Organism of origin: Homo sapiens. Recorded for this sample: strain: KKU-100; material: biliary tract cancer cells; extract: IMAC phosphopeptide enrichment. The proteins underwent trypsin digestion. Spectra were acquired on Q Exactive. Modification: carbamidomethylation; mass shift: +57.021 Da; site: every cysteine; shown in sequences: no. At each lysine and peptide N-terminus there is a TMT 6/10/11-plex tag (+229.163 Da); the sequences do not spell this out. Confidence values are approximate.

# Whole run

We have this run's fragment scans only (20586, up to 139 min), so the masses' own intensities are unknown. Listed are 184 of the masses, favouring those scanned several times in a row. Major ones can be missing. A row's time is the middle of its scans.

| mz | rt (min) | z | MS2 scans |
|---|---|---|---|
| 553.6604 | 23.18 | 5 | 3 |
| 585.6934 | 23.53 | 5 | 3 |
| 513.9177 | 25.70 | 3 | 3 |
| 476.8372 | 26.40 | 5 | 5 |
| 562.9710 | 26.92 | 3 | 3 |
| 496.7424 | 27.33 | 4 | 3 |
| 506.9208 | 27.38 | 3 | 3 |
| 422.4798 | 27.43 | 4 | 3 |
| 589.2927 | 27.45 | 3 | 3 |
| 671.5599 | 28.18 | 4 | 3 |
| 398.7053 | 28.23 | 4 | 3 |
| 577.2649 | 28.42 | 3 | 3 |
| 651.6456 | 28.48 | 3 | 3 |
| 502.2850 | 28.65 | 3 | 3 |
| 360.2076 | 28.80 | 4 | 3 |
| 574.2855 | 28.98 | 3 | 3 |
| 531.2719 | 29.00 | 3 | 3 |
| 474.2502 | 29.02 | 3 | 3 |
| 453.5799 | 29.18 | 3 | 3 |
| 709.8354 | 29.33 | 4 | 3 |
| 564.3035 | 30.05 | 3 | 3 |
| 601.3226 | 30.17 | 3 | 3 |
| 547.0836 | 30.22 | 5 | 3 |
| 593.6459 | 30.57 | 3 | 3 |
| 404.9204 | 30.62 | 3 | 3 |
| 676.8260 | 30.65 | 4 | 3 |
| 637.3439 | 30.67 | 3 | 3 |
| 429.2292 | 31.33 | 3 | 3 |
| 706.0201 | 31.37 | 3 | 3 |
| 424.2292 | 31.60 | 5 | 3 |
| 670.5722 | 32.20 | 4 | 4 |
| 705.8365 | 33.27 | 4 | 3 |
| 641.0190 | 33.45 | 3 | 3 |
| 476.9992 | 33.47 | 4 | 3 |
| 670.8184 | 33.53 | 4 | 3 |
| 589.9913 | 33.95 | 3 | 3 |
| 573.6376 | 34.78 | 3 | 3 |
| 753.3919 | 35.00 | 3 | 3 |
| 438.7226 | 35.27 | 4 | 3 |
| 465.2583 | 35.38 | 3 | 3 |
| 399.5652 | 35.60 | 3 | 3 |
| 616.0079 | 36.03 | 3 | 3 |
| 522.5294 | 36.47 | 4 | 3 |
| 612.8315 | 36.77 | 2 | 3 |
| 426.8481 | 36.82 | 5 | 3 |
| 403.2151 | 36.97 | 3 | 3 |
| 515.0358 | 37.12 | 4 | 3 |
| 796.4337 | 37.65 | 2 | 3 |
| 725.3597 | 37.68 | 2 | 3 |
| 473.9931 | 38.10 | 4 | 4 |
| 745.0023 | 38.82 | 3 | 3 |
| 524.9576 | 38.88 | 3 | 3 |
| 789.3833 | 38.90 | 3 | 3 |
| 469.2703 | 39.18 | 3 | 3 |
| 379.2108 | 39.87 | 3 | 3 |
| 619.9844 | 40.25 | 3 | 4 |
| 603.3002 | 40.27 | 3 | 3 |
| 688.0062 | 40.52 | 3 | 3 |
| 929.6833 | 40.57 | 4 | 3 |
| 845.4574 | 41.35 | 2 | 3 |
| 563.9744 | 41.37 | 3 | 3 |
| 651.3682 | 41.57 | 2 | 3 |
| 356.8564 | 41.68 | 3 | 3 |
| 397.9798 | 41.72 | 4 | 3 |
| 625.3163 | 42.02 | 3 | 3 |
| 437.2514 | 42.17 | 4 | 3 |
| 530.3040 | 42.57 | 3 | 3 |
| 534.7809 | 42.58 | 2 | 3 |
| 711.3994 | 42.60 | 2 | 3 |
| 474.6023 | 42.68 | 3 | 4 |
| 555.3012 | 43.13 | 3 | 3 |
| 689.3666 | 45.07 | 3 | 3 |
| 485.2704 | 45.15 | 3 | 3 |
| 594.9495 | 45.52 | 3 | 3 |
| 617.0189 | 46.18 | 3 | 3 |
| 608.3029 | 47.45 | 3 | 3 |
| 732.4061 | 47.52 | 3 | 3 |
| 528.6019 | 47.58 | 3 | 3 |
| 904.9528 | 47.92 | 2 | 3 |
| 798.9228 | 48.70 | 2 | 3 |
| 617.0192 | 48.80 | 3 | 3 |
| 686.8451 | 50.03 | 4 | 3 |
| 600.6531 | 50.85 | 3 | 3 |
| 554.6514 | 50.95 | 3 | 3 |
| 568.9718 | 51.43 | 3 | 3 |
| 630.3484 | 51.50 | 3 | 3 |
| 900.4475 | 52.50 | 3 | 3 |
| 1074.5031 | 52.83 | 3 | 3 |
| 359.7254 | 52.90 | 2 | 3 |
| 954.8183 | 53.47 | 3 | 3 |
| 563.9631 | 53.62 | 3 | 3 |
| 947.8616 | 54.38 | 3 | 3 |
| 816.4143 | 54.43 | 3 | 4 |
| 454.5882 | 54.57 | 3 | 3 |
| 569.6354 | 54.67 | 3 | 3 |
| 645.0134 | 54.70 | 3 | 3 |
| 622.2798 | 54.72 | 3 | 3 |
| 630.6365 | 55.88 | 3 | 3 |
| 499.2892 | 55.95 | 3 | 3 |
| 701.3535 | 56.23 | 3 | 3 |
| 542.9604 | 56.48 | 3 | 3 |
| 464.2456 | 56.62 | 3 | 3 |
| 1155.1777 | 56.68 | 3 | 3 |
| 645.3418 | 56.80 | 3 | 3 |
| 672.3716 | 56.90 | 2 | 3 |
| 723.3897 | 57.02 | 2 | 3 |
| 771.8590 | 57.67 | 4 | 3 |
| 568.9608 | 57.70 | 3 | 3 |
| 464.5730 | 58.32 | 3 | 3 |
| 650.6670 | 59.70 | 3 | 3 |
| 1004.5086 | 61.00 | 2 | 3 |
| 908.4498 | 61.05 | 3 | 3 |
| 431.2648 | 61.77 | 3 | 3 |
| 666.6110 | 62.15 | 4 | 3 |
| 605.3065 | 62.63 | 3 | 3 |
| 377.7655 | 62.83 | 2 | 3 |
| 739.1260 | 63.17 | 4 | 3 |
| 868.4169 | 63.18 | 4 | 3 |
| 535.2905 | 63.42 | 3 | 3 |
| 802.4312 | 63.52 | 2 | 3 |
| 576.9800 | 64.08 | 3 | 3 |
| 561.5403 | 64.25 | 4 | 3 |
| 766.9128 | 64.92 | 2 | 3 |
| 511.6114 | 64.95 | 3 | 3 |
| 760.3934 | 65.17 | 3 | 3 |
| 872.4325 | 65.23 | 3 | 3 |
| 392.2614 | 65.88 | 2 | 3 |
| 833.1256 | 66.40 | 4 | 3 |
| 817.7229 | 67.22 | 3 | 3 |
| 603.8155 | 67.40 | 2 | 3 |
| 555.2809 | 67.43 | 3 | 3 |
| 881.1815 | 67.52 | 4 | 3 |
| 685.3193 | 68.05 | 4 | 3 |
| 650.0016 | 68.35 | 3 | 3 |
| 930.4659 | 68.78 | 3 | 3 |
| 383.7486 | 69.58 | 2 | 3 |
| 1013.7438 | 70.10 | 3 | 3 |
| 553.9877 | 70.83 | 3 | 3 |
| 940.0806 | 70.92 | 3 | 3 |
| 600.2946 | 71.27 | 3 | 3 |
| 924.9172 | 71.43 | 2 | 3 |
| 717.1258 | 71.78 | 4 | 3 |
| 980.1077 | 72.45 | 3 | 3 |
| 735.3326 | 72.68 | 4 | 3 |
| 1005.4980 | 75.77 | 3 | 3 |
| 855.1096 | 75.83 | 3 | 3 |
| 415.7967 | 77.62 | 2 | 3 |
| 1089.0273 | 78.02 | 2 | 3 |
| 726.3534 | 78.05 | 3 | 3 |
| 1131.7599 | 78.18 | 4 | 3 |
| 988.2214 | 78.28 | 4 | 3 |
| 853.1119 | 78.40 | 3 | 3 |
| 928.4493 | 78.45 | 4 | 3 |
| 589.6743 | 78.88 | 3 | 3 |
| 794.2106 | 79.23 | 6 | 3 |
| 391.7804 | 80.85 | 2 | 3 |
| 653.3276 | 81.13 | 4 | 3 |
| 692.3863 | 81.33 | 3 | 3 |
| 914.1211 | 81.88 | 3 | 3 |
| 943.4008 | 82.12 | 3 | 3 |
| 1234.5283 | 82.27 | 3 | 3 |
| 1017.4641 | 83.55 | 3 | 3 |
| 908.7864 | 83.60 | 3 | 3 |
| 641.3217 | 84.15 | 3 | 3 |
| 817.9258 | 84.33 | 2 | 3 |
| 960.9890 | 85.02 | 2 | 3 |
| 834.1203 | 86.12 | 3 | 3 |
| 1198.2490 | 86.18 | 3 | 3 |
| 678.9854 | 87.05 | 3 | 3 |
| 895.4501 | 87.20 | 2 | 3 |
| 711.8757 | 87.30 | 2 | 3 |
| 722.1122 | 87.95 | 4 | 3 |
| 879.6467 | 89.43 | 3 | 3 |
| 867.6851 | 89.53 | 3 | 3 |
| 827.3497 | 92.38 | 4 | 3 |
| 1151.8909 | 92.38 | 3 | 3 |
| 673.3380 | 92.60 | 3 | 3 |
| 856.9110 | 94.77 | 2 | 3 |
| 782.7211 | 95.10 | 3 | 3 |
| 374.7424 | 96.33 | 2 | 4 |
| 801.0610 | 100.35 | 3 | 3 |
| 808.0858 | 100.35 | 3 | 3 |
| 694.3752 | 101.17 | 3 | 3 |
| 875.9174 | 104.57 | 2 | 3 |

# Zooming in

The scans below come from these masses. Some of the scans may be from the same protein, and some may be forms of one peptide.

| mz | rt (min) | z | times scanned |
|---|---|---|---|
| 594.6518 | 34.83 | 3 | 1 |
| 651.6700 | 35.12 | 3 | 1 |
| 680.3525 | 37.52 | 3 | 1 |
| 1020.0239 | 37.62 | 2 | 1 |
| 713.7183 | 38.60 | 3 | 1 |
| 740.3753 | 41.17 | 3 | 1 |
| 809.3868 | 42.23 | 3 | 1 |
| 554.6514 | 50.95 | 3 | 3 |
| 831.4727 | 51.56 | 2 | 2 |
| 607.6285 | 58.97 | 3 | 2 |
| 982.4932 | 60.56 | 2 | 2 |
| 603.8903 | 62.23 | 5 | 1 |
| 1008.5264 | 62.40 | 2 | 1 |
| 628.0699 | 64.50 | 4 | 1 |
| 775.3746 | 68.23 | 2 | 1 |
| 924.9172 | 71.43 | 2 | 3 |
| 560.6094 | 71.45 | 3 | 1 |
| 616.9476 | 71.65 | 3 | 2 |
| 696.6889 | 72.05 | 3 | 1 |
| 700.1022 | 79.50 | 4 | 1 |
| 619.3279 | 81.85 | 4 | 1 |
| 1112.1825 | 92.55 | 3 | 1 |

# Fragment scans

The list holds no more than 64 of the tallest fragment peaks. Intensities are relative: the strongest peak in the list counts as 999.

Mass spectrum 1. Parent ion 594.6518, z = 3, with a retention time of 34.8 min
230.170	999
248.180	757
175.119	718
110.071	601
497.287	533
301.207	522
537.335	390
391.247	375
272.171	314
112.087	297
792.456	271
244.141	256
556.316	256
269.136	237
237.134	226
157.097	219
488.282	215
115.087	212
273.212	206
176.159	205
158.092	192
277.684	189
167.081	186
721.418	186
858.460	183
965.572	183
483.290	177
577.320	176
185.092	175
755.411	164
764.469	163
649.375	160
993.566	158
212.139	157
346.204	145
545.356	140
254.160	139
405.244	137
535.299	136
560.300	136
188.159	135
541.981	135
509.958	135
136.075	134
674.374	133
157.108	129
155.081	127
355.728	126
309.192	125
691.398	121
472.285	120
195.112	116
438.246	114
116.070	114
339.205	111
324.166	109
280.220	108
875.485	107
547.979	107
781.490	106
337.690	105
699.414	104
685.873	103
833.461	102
Rank 1: APRPSAPSPPPRS(+79.97)R
Probability correct: 0.90
Annotated peaks:
230.170,cleaved tag
175.119,y1
497.287,b8(2+)
301.207,b1
537.335,b3-NH3
112.087,imm. R-NH3
792.456,b6-NH3
244.141,y2-H3PO4
488.282,b8-H2O(2+)
273.212,a1
158.092,y1-NH3
277.684,b3(2+)
721.418,b5-NH3
965.572,a8
993.566,b8
346.204,y6-H3PO4(2+)
405.244,b6(2+)
157.108,y1-H2O
691.398,y6-H3PO4
438.246,y8-H3PO4(2+)
875.485,y8-H3PO4

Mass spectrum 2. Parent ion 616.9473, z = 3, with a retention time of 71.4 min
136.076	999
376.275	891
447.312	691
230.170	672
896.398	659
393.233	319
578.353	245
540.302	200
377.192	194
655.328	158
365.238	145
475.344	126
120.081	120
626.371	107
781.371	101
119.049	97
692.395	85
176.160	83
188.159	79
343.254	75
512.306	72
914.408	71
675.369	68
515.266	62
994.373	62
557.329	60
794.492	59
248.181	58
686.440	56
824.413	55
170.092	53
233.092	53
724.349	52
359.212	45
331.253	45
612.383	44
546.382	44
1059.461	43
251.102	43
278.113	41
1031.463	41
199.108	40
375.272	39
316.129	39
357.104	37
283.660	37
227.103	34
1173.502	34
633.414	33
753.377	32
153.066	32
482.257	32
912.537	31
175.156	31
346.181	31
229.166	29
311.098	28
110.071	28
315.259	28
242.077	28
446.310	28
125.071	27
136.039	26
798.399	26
Rank 1: YFDS(+79.97)GDYNMAK
Probability correct: 0.99
Annotated peaks:
136.076,imm. Y
376.275,y1
447.312,y2
230.170,cleaved tag
896.398,b6-H3PO4
393.233,b1
578.353,y3
540.302,b2
655.328,b3
365.238,a1
120.081,imm. F
781.371,b5-H3PO4
692.395,y4
512.306,a2
675.369,y4-NH3
994.373,b6
724.349,b4-H3PO4
1059.461,b7-H3PO4
278.113,YN internal
1173.502,b8-H3PO4

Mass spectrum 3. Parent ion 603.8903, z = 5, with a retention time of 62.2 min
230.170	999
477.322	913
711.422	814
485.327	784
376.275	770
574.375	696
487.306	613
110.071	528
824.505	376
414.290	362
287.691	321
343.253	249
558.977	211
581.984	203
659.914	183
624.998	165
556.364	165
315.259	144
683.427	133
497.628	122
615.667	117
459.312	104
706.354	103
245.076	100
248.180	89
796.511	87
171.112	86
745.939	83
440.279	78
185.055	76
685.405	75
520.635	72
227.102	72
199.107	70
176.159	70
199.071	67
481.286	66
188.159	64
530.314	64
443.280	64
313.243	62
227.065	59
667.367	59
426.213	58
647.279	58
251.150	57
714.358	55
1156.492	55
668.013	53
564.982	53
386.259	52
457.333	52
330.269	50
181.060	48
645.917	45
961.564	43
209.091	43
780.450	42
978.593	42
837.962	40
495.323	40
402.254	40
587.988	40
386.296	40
Rank 1: IAAPELHKGDS(+79.97)DS(+79.97)EEDEPTK
Probability correct: 0.99
Annotated peaks:
230.170,cleaved tag
477.322,y2
711.422,b5
485.327,b3
376.275,y1
574.375,y3
110.071,imm. H
824.505,b6
414.290,b2
287.691,y3(2+)
343.253,b1
659.914,b8(2+)
556.364,y3-H2O
315.259,a1
683.427,a5
497.628,b10(3+)
459.312,y2-H2O
245.076,ED internal
796.511,a6
171.112,PT-CO internal
745.939,b10(2+)
440.279,b8(3+)
685.405,y4-H2O
227.102,PE internal
199.107,PT internal
481.286,b7(2+)
530.314,KGD internal
227.065,ED-H2O internal
667.367,HKGD internal
251.150,LH internal
457.333,a3
961.564,b7
209.091,PE-H2O internal
780.450,b11-H3PO4(2+)
837.962,b12-H3PO4(2+)
495.323,HK internal
386.296,a2

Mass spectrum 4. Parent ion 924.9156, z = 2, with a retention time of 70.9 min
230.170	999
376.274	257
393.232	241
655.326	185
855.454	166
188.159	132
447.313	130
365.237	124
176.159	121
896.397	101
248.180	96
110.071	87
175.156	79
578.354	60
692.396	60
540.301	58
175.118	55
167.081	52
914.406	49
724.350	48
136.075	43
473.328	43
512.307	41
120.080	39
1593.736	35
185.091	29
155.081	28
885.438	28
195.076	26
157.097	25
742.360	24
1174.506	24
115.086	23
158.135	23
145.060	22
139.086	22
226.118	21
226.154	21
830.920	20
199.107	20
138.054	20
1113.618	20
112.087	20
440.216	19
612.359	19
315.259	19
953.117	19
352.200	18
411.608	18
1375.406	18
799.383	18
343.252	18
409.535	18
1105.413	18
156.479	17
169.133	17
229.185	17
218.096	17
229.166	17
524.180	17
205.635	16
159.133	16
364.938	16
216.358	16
The same neutral mass as scan 2, in a different charge state and at about the same time. A modification may sit on another residue here, which would move the fragments between the two sites. Shared peaks include that scan's b1, b2, b3, y1, y2, y3 and y4.
Rank 1: YFDSGDY(+79.97)NMAK
Probability correct: 0.95
Annotated peaks:
230.170,cleaved tag
376.274,y1
393.232,b1
655.326,b3
447.313,y2
365.237,a1
896.397,b6-H2O
578.354,y3
692.396,y4
540.301,b2
914.406,b6
724.350,b4-H2O
136.075,imm. Y
512.307,a2
120.080,imm. F
742.360,b4
799.383,b5

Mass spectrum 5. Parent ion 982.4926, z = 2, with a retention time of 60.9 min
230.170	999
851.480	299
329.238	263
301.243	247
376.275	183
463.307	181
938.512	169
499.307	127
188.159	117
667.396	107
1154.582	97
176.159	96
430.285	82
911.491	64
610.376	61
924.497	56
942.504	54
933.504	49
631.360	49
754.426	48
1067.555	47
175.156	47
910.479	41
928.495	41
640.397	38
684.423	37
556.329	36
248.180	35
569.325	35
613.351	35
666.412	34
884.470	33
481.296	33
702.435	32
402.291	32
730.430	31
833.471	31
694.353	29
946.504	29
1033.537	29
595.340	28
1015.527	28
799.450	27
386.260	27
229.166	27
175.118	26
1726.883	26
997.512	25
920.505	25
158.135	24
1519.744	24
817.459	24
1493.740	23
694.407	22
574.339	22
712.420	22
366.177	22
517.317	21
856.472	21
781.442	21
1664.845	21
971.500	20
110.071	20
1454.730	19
Rank 1: VTSGGVS(+79.97)ESPSGFSK
Probability correct: 0.55
Other possibilities: VTSGGVSES(+79.97)PSGFSK, probability 0.45
Same sequence; the site is what is uncertain.
Annotated peaks (first sequence):
230.170,cleaved tag
851.480,y6
329.238,b1
301.243,a1
376.275,y1
463.307,y2
938.512,y7
499.307,b3-H2O
667.396,y4
430.285,b2
610.376,y3
933.504,parent-H3PO4(2+)
631.360,b5
754.426,y5
1067.555,y8
928.495,b8-H3PO4
556.329,b4-H2O
613.351,b5-H2O
702.435,a6
402.291,a2
730.430,b6
833.471,y6-H2O
1015.527,b9-H3PO4
799.450,b7-H3PO4
920.505,y7-H2O
574.339,b4
712.420,b6-H2O
517.317,b3

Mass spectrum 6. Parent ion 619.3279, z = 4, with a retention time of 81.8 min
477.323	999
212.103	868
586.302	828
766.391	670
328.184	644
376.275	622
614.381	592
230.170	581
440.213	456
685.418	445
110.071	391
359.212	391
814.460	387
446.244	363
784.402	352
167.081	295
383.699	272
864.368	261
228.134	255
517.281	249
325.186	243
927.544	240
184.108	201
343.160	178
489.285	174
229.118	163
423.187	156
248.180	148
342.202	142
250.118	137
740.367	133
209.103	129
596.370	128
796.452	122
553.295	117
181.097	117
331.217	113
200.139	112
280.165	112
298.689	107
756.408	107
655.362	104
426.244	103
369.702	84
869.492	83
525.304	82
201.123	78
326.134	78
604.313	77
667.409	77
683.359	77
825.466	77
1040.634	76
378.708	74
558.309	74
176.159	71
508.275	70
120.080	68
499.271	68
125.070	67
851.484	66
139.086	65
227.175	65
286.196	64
Rank 1: ESAS(+79.97)PTIPNLDLLEAHTK
Probability correct: 0.95
Other possibilities: ESASPT(+79.97)IPNLDLLEAHTK, probability 0.05
Same sequence; the site is what is uncertain.
Annotated peaks (first sequence):
477.323,y2
212.103,PN internal
586.302,b4-H3PO4
376.275,y1
614.381,y3
230.170,cleaved tag
440.213,PNLD internal
685.418,y4
110.071,imm. H
359.212,b1
814.460,y5
446.244,b2
784.402,b6-H3PO4
864.368,b6-H2O
228.134,NL internal
517.281,b3
325.186,IPN internal
927.544,y6
184.108,PN-CO internal
343.160,NLD internal
489.285,a3
229.118,LD internal
342.202,LDL internal
209.103,AH internal
596.370,y3-H2O
796.452,y5-H2O
553.295,PNLDL internal
331.217,a1
200.139,NL-CO internal
298.689,y3-H2O(2+)
201.123,LD-CO internal
667.409,y4-H2O
683.359,b5-H3PO4
1040.634,y7
499.271,b3-H2O
227.175,LL internal

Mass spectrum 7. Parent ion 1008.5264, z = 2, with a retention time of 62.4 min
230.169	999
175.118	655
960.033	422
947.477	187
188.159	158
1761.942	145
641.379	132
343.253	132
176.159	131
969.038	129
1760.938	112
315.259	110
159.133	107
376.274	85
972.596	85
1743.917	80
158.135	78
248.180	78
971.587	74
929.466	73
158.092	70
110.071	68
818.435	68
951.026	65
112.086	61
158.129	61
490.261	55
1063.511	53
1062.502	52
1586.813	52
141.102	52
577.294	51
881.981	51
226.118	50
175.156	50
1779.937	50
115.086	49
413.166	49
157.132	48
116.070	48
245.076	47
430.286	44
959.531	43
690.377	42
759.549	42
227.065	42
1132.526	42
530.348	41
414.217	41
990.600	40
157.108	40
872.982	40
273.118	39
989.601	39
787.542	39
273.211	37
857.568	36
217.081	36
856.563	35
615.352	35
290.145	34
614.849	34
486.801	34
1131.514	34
Rank 1: LSKS(+79.97)DEQLSSLDR
Probability correct: 0.99
Annotated peaks:
230.169,cleaved tag
175.118,y1
947.477,y8
343.253,b1
315.259,a1
972.596,b5-H3PO4 M+1
971.587,b5-H3PO4
929.466,y8-H2O
158.092,y1-NH3
818.435,y7
112.086,imm. R-NH3
490.261,y4
1063.511,y9 M+1
1062.502,y9
577.294,y5
430.286,b2
959.531,parent-H3PO4(2+)
690.377,y6
759.549,a3
1132.526,y10-H3PO4 M+1
157.108,y1-H2O
273.118,y2-NH3
787.542,b3
857.568,b4-H3PO4 M+1
856.563,b4-H3PO4
615.352,b7-H3PO4(2+) M+1
290.145,y2
614.849,b7-H3PO4(2+)
1131.514,y10-H3PO4

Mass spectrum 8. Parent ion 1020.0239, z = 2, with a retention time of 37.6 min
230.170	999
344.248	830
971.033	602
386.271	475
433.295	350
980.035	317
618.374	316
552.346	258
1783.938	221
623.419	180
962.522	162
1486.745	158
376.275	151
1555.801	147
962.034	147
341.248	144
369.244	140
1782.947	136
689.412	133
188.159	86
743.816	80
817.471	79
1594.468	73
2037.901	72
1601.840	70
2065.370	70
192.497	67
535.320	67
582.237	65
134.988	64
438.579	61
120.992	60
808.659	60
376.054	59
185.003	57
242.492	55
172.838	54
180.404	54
Rank 1: RPS(+79.97)VGSQSNQAGQGK
Probability correct: 0.50
Other possibilities: RPSVGS(+79.97)QSNQAGQGK, probability 0.30; RPSVGSQS(+79.97)NQAGQGK, probability 0.20
Same sequence; the site is what is uncertain.
Annotated peaks (first sequence):
230.170,cleaved tag
971.033,parent-H3PO4(2+)
386.271,b1
433.295,y2
618.374,y4
552.346,b3-H3PO4
376.275,y1
1555.801,y14-H3PO4
689.412,y5
817.471,y6

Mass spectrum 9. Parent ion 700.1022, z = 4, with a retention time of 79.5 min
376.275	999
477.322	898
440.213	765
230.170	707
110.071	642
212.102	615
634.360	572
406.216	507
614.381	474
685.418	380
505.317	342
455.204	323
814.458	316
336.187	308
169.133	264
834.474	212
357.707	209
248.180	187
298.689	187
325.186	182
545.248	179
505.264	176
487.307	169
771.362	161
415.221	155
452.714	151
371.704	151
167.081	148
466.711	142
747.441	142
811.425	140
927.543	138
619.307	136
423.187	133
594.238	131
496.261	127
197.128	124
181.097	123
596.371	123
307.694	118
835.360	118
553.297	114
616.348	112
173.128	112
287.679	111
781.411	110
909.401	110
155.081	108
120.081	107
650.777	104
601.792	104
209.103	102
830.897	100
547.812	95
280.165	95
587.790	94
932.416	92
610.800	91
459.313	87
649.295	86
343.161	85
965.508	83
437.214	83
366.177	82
Relative to scan 6, this peptide measures about 323.10 Da heavier. The peaks in common include scan 6's y1, y2, y3, y4, y5 and y6.
Rank 1: SRES(+79.97)AS(+79.97)PTIPNLDLLEAHTK
Probability correct: 0.80
Other possibilities: S(+79.97)RESAS(+79.97)PTIPNLDLLEAHTK, probability 0.15
Same sequence; the site is what is uncertain.
Annotated peaks (first sequence):
376.275,y1
477.322,y2
440.213,PNLD internal
230.170,cleaved tag
110.071,imm. H
614.381,y3
685.418,y4
455.204,b6-H3PO4(2+)
814.458,y5
336.187,b4-H3PO4(2+)
298.689,y3-H2O(2+)
325.186,IPN internal
371.704,b5-H3PO4(2+)
927.543,y6
594.238,b8-H2O(2+)
596.371,y3-H2O
307.694,y3(2+)
553.297,PNLDL internal
909.401,b6-H3PO4
650.777,b9-H2O(2+)
610.800,b9-H3PO4(2+)
459.313,y2-H2O
343.161,NLD internal

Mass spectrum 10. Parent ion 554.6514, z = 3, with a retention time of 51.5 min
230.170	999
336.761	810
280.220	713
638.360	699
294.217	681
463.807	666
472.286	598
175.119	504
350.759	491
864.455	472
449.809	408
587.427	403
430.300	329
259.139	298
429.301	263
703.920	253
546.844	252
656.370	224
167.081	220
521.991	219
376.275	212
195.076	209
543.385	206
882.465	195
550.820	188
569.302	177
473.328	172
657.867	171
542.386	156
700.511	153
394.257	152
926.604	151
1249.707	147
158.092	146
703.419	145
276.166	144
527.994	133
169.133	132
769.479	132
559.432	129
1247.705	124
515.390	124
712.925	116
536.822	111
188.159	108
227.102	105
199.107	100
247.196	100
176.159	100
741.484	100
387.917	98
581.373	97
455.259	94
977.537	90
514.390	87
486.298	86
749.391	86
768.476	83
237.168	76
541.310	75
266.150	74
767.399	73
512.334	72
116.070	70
Rank 1: KIPEPS(+79.97)PVTR
Probability correct: 0.99
Annotated peaks:
230.170,cleaved tag
638.360,y6-H3PO4
294.217,b1(2+)
463.807,b4(2+)
472.286,y4
175.119,y1
350.759,b2(2+)
864.455,y8-H3PO4
587.427,b1
259.139,y2-NH3
546.844,b6-H3PO4(2+)
521.991,parent-H3PO4(3+)
700.511,b2
926.604,b4
158.092,y1-NH3
276.166,y2
559.432,a1
227.102,PE internal
199.107,PE-CO internal
455.259,y4-NH3
977.537,y9-H3PO4
541.310,y5-H3PO4
767.399,y7-H3PO4
512.334,b5(2+)

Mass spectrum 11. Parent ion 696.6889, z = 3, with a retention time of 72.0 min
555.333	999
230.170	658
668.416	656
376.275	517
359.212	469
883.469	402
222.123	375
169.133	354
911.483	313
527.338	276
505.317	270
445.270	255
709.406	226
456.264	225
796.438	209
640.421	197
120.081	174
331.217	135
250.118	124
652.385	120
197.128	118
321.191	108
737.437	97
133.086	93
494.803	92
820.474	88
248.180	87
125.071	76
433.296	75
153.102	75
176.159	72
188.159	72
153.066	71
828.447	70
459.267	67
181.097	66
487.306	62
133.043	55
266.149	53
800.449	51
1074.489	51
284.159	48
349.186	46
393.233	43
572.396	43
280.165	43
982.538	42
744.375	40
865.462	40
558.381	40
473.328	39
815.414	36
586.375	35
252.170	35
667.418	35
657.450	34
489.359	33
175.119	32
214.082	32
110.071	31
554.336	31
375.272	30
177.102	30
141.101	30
Rank 1: EPVICT(+79.97)PVSSGFEK
Probability correct: 0.99
Annotated peaks:
555.333,b3
230.170,cleaved tag
668.416,b4
376.275,y1
359.212,b1
883.469,y6
169.133,PV-CO internal
911.483,b6-H3PO4
527.338,a3
505.317,y2
709.406,y4
456.264,b2
796.438,y5
640.421,a4
120.081,imm. F
331.217,a1
652.385,y3
197.128,PV internal
828.447,b5
487.306,y2-H2O
133.043,imm. C(cam)
266.149,PVS-H2O internal
800.449,a5
284.159,PVS internal
982.538,y7
865.462,y6-H2O

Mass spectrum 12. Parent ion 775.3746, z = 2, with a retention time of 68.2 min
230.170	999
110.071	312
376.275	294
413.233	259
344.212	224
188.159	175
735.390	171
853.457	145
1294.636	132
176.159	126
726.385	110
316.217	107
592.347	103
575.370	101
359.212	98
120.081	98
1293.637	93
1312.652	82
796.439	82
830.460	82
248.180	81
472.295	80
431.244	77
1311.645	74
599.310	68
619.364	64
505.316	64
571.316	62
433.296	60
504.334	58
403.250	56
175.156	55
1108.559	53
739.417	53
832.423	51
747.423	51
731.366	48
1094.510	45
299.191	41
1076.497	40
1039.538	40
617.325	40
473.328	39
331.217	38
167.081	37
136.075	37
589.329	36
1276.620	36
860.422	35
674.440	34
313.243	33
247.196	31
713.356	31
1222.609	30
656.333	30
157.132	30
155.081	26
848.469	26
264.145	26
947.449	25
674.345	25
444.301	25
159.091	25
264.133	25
Rank 1: NS(+79.97)WGGFSEK
Probability correct: 0.99
Annotated peaks:
230.170,cleaved tag
376.275,y1
413.233,b2-H3PO4
344.212,b1
853.457,y6
726.385,parent-H3PO4(2+)
316.217,a1
592.347,y3
120.081,imm. F
796.439,y5
599.310,b3-H3PO4
505.316,y2
1108.559,y8-H3PO4
739.417,y4
1076.497,b8-H3PO4
1039.538,y7
860.422,b6-H3PO4
713.356,b5-H3PO4
656.333,b4-H3PO4
947.449,b7-H3PO4
159.091,imm. W

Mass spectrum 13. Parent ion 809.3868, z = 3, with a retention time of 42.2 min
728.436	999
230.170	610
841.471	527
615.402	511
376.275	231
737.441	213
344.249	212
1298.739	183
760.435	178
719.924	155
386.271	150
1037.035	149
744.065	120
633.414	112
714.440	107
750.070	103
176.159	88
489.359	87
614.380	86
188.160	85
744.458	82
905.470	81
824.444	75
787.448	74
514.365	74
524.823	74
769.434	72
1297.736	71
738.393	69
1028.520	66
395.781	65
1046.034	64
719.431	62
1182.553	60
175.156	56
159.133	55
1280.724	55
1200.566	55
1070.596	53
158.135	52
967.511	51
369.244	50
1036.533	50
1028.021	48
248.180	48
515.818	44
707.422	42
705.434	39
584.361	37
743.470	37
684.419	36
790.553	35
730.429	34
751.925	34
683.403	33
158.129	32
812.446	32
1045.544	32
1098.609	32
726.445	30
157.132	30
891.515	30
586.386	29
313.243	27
Rank 1: RVES(+79.97)EES(+79.97)GDEEGKK
Probability correct: 0.90
Annotated peaks:
230.170,cleaved tag
376.275,y1
386.271,b1
614.380,b3
524.823,y5(2+)
395.781,y3(2+)
515.818,y5-H2O(2+)
790.553,y3
683.403,b4-H3PO4
812.446,b5-H3PO4
586.386,a3

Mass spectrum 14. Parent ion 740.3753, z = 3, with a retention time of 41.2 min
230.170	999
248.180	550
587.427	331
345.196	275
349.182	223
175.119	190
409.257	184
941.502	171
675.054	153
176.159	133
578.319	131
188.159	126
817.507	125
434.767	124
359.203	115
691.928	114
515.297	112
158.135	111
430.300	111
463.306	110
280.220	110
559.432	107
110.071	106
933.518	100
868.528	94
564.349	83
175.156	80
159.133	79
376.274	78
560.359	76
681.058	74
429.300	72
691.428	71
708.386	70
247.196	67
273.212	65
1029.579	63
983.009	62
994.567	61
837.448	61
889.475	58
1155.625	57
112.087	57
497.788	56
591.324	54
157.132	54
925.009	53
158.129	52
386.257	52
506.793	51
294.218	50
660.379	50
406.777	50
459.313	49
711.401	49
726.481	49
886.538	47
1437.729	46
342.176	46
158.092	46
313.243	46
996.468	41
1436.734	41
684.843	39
Rank 1: KPS(+79.97)DGS(+79.97)PDTKPSR
Probability correct: 0.99
Annotated peaks:
230.170,cleaved tag
587.427,b1
175.119,y1
409.257,y5(2+)
578.319,y9-H3PO4(2+)
817.507,y5
434.767,b4-H3PO4(2+)
359.203,y3
515.297,y7(2+)
559.432,a1
868.528,b4-H3PO4
1029.579,y7
1155.625,y9-H3PO4
112.087,imm. R-NH3
294.218,b1(2+)
342.176,y3-NH3
158.092,y1-NH3

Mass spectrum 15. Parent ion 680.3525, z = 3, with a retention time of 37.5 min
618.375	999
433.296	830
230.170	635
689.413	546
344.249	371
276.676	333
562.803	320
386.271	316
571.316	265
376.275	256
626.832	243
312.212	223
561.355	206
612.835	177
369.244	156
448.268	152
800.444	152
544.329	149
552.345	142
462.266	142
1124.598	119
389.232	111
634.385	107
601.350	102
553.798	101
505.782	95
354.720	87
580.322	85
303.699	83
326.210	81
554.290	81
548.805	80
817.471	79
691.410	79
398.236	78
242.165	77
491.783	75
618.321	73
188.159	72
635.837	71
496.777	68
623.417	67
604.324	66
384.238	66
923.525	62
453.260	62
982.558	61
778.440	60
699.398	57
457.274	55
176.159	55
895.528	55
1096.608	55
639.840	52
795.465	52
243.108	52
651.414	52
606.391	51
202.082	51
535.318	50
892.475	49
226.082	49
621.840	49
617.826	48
Rank 1: RPS(+79.97)VGSQSNQAGQGK
Probability correct: 0.99
Annotated peaks:
618.375,y4
433.296,y2
230.170,cleaved tag
689.413,y5
276.676,b3-H3PO4(2+)
562.803,b9-H3PO4(2+)
386.271,b1
376.275,y1
626.832,b10-H3PO4(2+)
561.355,y3
800.444,y6-NH3
544.329,y3-NH3
552.345,b3-H3PO4
462.266,b7-H3PO4(2+)
1124.598,b9-H3PO4
601.350,y4-NH3
505.782,b8-H3PO4(2+)
354.720,b5-H3PO4(2+)
326.210,b4-H3PO4(2+)
817.471,y6
398.236,b6-H3PO4(2+)
242.165,b2(2+)
923.525,b7-H3PO4
795.465,b6-H3PO4
243.108,NQ internal
651.414,b4-H3PO4
202.082,SN internal

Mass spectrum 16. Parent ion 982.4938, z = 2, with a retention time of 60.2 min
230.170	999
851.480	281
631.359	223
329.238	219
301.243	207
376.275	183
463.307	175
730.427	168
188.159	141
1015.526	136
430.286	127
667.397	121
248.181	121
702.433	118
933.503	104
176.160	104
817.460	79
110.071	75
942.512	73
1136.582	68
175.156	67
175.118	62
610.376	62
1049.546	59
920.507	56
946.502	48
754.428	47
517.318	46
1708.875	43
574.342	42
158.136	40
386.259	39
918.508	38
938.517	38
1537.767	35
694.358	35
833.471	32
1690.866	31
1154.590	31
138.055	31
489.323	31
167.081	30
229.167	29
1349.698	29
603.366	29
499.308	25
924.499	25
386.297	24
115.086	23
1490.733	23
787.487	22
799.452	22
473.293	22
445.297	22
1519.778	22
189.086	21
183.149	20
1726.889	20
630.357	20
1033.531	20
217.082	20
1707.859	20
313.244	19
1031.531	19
Rank 1: VTSGGVSES(+79.97)PSGFSK
Probability correct: 0.99
Annotated peaks:
230.170,cleaved tag
851.480,y6
631.359,b5
329.238,b1
301.243,a1
376.275,y1
463.307,y2
730.427,b6
1015.526,b9-H3PO4
430.286,b2
667.397,y4
702.433,a6
933.503,parent-H3PO4(2+)
817.460,b7
1136.582,y9-H3PO4
610.376,y3
1049.546,y8-H3PO4
920.507,y7-H3PO4
946.502,b8
754.428,y5
517.318,b3
574.342,b4
918.508,a8
1537.767,y14-H3PO4
833.471,y6-H2O
489.323,a3
1349.698,y12-H3PO4
603.366,a5
499.308,b3-H2O
1490.733,b14-H3PO4
799.452,b7-H2O
445.297,y2-H2O
189.086,TS internal
217.082,SE internal

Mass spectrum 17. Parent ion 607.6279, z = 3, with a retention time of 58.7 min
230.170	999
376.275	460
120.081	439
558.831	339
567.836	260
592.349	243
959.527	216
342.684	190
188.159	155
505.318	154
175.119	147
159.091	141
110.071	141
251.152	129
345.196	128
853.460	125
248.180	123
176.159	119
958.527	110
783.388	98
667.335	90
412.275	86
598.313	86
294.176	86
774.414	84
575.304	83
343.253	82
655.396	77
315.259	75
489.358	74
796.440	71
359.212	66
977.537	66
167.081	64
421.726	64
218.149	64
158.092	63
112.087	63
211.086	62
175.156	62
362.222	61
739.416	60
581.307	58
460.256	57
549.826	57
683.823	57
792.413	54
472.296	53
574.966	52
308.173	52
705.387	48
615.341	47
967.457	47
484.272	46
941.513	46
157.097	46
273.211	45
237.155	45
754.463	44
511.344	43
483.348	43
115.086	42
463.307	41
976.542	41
Against scan 12, this peptide measures about 271.13 Da heavier. Shared peaks include that scan's y1, y2, y3, y4, y5 and y6. Shifted by that mass: scan 12's b1 to 615.341 (b3 here).
Rank 1: DRNS(+79.97)WGGFSEK
Probability correct: 0.99
Annotated peaks:
230.170,cleaved tag
376.275,y1
120.081,imm. F
592.349,y3
342.684,b4-H3PO4(2+)
505.318,y2
159.091,imm. W
251.152,b2(2+)
345.196,b1
853.460,y6
598.313,b3-NH3
575.304,parent-H3PO4(3+) M+1
796.440,y5
112.087,imm. R-NH3
739.416,y4
574.966,parent-H3PO4(3+)
308.173,b3(2+)
615.341,b3
484.272,b2-NH3

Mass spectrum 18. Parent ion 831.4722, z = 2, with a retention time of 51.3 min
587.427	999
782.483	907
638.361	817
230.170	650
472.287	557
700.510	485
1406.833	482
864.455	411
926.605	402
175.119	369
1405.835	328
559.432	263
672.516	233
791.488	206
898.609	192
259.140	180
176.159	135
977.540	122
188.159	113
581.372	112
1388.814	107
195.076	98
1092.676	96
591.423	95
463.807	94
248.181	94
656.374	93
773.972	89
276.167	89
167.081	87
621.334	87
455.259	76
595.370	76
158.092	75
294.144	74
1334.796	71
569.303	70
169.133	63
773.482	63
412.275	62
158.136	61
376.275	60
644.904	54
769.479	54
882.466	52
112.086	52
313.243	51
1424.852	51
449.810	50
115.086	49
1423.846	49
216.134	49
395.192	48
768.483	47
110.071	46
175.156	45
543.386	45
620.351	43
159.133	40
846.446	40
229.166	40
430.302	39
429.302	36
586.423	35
Same neutral mass as scan 10, at another charge and at about the same time. Recurring here: scan 10's b1, b2, b4, y1, y2 and y4.
Rank 1: KIPEPS(+79.97)PVTR
Probability correct: 0.99
Annotated peaks:
587.427,b1
782.483,parent-H3PO4(2+)
638.361,y6-H3PO4
230.170,cleaved tag
472.287,y4
700.510,b2
864.455,y8-H3PO4
926.605,b4
175.119,y1
559.432,a1
672.516,a2
898.609,a4
259.140,y2-NH3
977.540,y9-H3PO4
1092.676,b6-H3PO4
276.167,y2
455.259,y4-NH3
595.370,b7-H3PO4(2+)
158.092,y1-NH3
644.904,b8-H3PO4(2+)
112.086,imm. R-NH3

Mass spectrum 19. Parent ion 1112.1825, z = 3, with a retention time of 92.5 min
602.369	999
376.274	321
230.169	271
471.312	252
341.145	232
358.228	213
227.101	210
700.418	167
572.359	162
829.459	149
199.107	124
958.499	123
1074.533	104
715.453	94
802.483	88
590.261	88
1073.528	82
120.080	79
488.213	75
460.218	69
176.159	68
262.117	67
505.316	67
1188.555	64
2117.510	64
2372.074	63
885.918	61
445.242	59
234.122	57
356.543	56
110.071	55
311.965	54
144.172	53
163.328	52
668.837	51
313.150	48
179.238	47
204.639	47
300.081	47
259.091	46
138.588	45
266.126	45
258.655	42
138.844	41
Rank 1: QITQEEDDS(+79.97)DEEVAPENFFSLPEK
Probability correct: 0.95
Annotated peaks:
602.369,y3
376.274,y1
230.169,cleaved tag
471.312,b2
341.145,PEN internal
358.228,b1
227.101,PE internal
700.418,b4
572.359,b3
829.459,b5
199.107,PE-CO internal
958.499,b6
1074.533,b7 M+1
715.453,y4
802.483,y5
1073.528,b7
120.080,imm. F
488.213,PENF internal
262.117,NF internal
505.316,y2
1188.555,b8
445.242,FSLP internal
234.122,NF-CO internal
259.091,EE internal

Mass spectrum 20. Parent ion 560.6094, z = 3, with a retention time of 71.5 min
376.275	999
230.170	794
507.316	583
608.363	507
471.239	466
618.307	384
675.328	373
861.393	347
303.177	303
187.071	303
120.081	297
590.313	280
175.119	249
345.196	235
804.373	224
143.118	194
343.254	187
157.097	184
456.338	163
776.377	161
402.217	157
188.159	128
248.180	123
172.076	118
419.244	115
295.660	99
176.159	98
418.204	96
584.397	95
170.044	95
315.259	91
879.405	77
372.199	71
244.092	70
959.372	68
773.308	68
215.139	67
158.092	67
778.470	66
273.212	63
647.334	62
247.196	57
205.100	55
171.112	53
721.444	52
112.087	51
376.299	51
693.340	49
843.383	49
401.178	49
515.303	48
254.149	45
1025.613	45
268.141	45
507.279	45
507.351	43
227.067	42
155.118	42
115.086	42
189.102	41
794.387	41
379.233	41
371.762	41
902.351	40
Rank 1: DGS(+79.97)FGEGLTMK
Probability correct: 0.99
Annotated peaks:
376.275,y1
230.170,cleaved tag
507.316,y2
608.363,y3
471.239,b3-H3PO4
618.307,b4-H3PO4
675.328,b5-H3PO4
861.393,b7-H3PO4
187.071,GE internal
120.081,imm. F
345.196,b1
804.373,b6-H3PO4
143.118,GL-CO internal
402.217,b2
244.092,GEG internal
959.372,b7
773.308,b5
215.139,LT internal
778.470,y5
171.112,GL internal
721.444,y4
902.351,b6

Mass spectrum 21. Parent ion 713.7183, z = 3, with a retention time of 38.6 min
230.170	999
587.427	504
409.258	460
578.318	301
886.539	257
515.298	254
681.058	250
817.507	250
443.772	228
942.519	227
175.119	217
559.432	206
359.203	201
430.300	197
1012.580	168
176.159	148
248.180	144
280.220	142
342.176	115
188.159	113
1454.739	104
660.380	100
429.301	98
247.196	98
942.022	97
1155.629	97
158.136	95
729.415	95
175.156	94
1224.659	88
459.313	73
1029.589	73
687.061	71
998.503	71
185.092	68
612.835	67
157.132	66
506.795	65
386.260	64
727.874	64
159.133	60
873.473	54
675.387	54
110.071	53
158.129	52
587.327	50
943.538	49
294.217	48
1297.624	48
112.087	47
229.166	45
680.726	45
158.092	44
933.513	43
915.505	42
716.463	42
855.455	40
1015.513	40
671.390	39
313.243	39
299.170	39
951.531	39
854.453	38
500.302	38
Relative to scan 14, the neutral mass is about 79.97 Da lighter. Shared peaks include scan 14's b1, b1(2+), y1, y3, y5, y5(2+), y7 and y7(2+).
Rank 1: KPSDGS(+79.97)PDTKPSR
Probability correct: 0.99
Annotated peaks:
230.170,cleaved tag
587.427,b1
409.258,y5(2+)
578.318,y9-H3PO4(2+)
886.539,b4
515.298,y7(2+)
681.058,parent-H3PO4(3+)
817.507,y5
443.772,b4(2+)
175.119,y1
559.432,a1
359.203,y3
1012.580,b6-H3PO4
342.176,y3-NH3
1454.739,y12-H3PO4
1155.629,y9-H3PO4
1224.659,b8-H3PO4
459.313,TK internal
1029.589,y7
185.092,PS internal
612.835,b8-H3PO4(2+)
506.795,b6-H3PO4(2+)
386.260,b3(2+)
727.874,y12-H3PO4(2+)
294.217,b1(2+)
112.087,imm. R-NH3
158.092,y1-NH3
915.505,y6-NH3
716.463,y4
671.390,PDTK internal

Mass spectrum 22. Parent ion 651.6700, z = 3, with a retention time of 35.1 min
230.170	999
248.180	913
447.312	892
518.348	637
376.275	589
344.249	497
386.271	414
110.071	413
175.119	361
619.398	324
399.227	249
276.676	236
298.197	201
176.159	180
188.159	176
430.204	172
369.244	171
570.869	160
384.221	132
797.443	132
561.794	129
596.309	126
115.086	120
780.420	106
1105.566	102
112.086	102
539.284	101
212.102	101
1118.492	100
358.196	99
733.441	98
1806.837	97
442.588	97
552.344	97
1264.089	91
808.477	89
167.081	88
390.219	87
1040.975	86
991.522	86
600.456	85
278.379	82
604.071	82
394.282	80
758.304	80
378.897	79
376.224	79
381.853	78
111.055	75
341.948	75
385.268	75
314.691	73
Rank 1: RPS(+79.97)ASSPNNNTAAK
Probability correct: 0.60
Other possibilities: RPSASS(+79.97)PNNNTAAK, probability 0.30; RPSAS(+79.97)SPNNNTAAK, probability 0.05
Same sequence; the site is what is uncertain.
Annotated peaks (first sequence):
230.170,cleaved tag
447.312,y2
518.348,y3
376.275,y1
386.271,b1
619.398,y4
399.227,b6-H3PO4(2+)
276.676,b3-H3PO4(2+)
797.443,b6-H3PO4
561.794,b9-H3PO4(2+)
112.086,imm. R-NH3
733.441,y5
552.344,b3-H3PO4

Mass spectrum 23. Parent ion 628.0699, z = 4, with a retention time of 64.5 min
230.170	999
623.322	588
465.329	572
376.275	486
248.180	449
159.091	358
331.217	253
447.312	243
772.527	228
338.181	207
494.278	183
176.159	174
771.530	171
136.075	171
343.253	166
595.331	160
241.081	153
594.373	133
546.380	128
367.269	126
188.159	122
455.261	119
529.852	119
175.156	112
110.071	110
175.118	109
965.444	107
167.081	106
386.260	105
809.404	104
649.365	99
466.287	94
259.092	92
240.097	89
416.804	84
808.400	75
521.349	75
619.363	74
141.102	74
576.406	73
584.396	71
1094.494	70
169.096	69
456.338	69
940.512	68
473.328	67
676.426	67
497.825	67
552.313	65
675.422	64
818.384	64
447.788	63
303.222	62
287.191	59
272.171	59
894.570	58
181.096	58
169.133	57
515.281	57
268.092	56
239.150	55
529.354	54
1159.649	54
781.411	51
Rank 1: TYEWS(+79.97)SEEEEPVKK via the M+1 peak
Probability correct: 0.50
Other possibilities: TYEWSS(+79.97)EEEEPVKK via the M+1 peak, probability 0.45
Same sequence; the site is what is uncertain.
Annotated peaks (first sequence):
230.170,cleaved tag
623.322,b3
465.329,y4(2+)
376.275,y1
159.091,imm. W
331.217,b1
494.278,b2
136.075,imm. Y
595.331,a3
594.373,y6(2+)
367.269,y2(2+)
529.852,y5(2+)
809.404,b4
466.287,a2
416.804,y3(2+)
1094.494,b7-H3PO4
303.222,a1
781.411,a4

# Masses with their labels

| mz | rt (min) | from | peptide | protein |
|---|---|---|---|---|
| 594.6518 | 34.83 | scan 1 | APRPSAPSPPPRS(+79.97)R | LYSMD2 |
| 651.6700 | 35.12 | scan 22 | RPS(+79.97)ASSPNNNTAAK (site uncertain) | PHF2 |
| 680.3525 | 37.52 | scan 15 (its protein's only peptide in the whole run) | RPS(+79.97)VGSQSNQAGQGK | PHF8 (rests on one peptide) |
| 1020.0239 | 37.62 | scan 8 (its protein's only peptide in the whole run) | RPS(+79.97)VGSQSNQAGQGK (site uncertain) | PHF8 (rests on one peptide) |
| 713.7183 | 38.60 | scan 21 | KPSDGS(+79.97)PDTKPSR | PRCC |
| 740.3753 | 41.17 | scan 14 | KPS(+79.97)DGS(+79.97)PDTKPSR | PRCC |
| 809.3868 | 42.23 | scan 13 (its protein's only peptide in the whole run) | RVES(+79.97)EES(+79.97)GDEEGKK | PPP1R7 (rests on one peptide) |
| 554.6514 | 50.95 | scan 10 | KIPEPS(+79.97)PVTR | KIF21A |
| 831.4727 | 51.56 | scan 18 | KIPEPS(+79.97)PVTR | KIF21A |
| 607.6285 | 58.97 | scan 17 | DRNS(+79.97)WGGFSEK | ATL1 |
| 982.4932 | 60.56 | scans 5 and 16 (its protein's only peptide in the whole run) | VTSGGVSES(+79.97)PSGFSK | CHEK1 (rests on one peptide) |
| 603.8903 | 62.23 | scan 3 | IAAPELHKGDS(+79.97)DS(+79.97)EEDEPTK | PRCC |
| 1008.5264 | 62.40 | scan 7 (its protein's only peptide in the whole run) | LSKS(+79.97)DEQLSSLDR | RAPGEF1 (rests on one peptide) |
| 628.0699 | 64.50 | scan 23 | TYEWS(+79.97)SEEEEPVKK via the M+1 peak (site uncertain) | ATL1 |
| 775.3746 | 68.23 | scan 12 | NS(+79.97)WGGFSEK | ATL1 |
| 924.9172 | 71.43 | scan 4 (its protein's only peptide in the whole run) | YFDSGDY(+79.97)NMAK | ENSA (or a close relative) (rests on one peptide) |
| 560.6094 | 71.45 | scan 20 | DGS(+79.97)FGEGLTMK | TTC7A |
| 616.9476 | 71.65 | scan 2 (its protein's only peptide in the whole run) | YFDS(+79.97)GDYNMAK | ENSA (or a close relative) (rests on one peptide) |
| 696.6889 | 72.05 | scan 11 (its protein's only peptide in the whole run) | EPVICT(+79.97)PVSSGFEK | GEMIN5 (rests on one peptide) |
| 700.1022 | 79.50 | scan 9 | SRES(+79.97)AS(+79.97)PTIPNLDLLEAHTK (site uncertain) | PHF2 |
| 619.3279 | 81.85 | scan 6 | ESAS(+79.97)PTIPNLDLLEAHTK (site uncertain) | PHF2 |
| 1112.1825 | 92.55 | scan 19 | QITQEEDDS(+79.97)DEEVAPENFFSLPEK | PRCC |

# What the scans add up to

- Scans 3, 14, 19 and 21: 3 peptides of Proline-rich protein PRCC (PRCC, Q92733). These scans cover residues 147-166, 207-219 and 259-282 of its 491 residues.
- Scans 6, 9 and 22: 3 peptides of Lysine-specific demethylase PHF2 (PHF2, O75151). These scans cover residues 534-553 and 1054-1067 of its 1096 residues.
- Scans 12, 17 and 23: 3 peptides of Atlastin-1 (ATL1, Q8WXF7). These scans cover residues 7-31 of its 558 residues.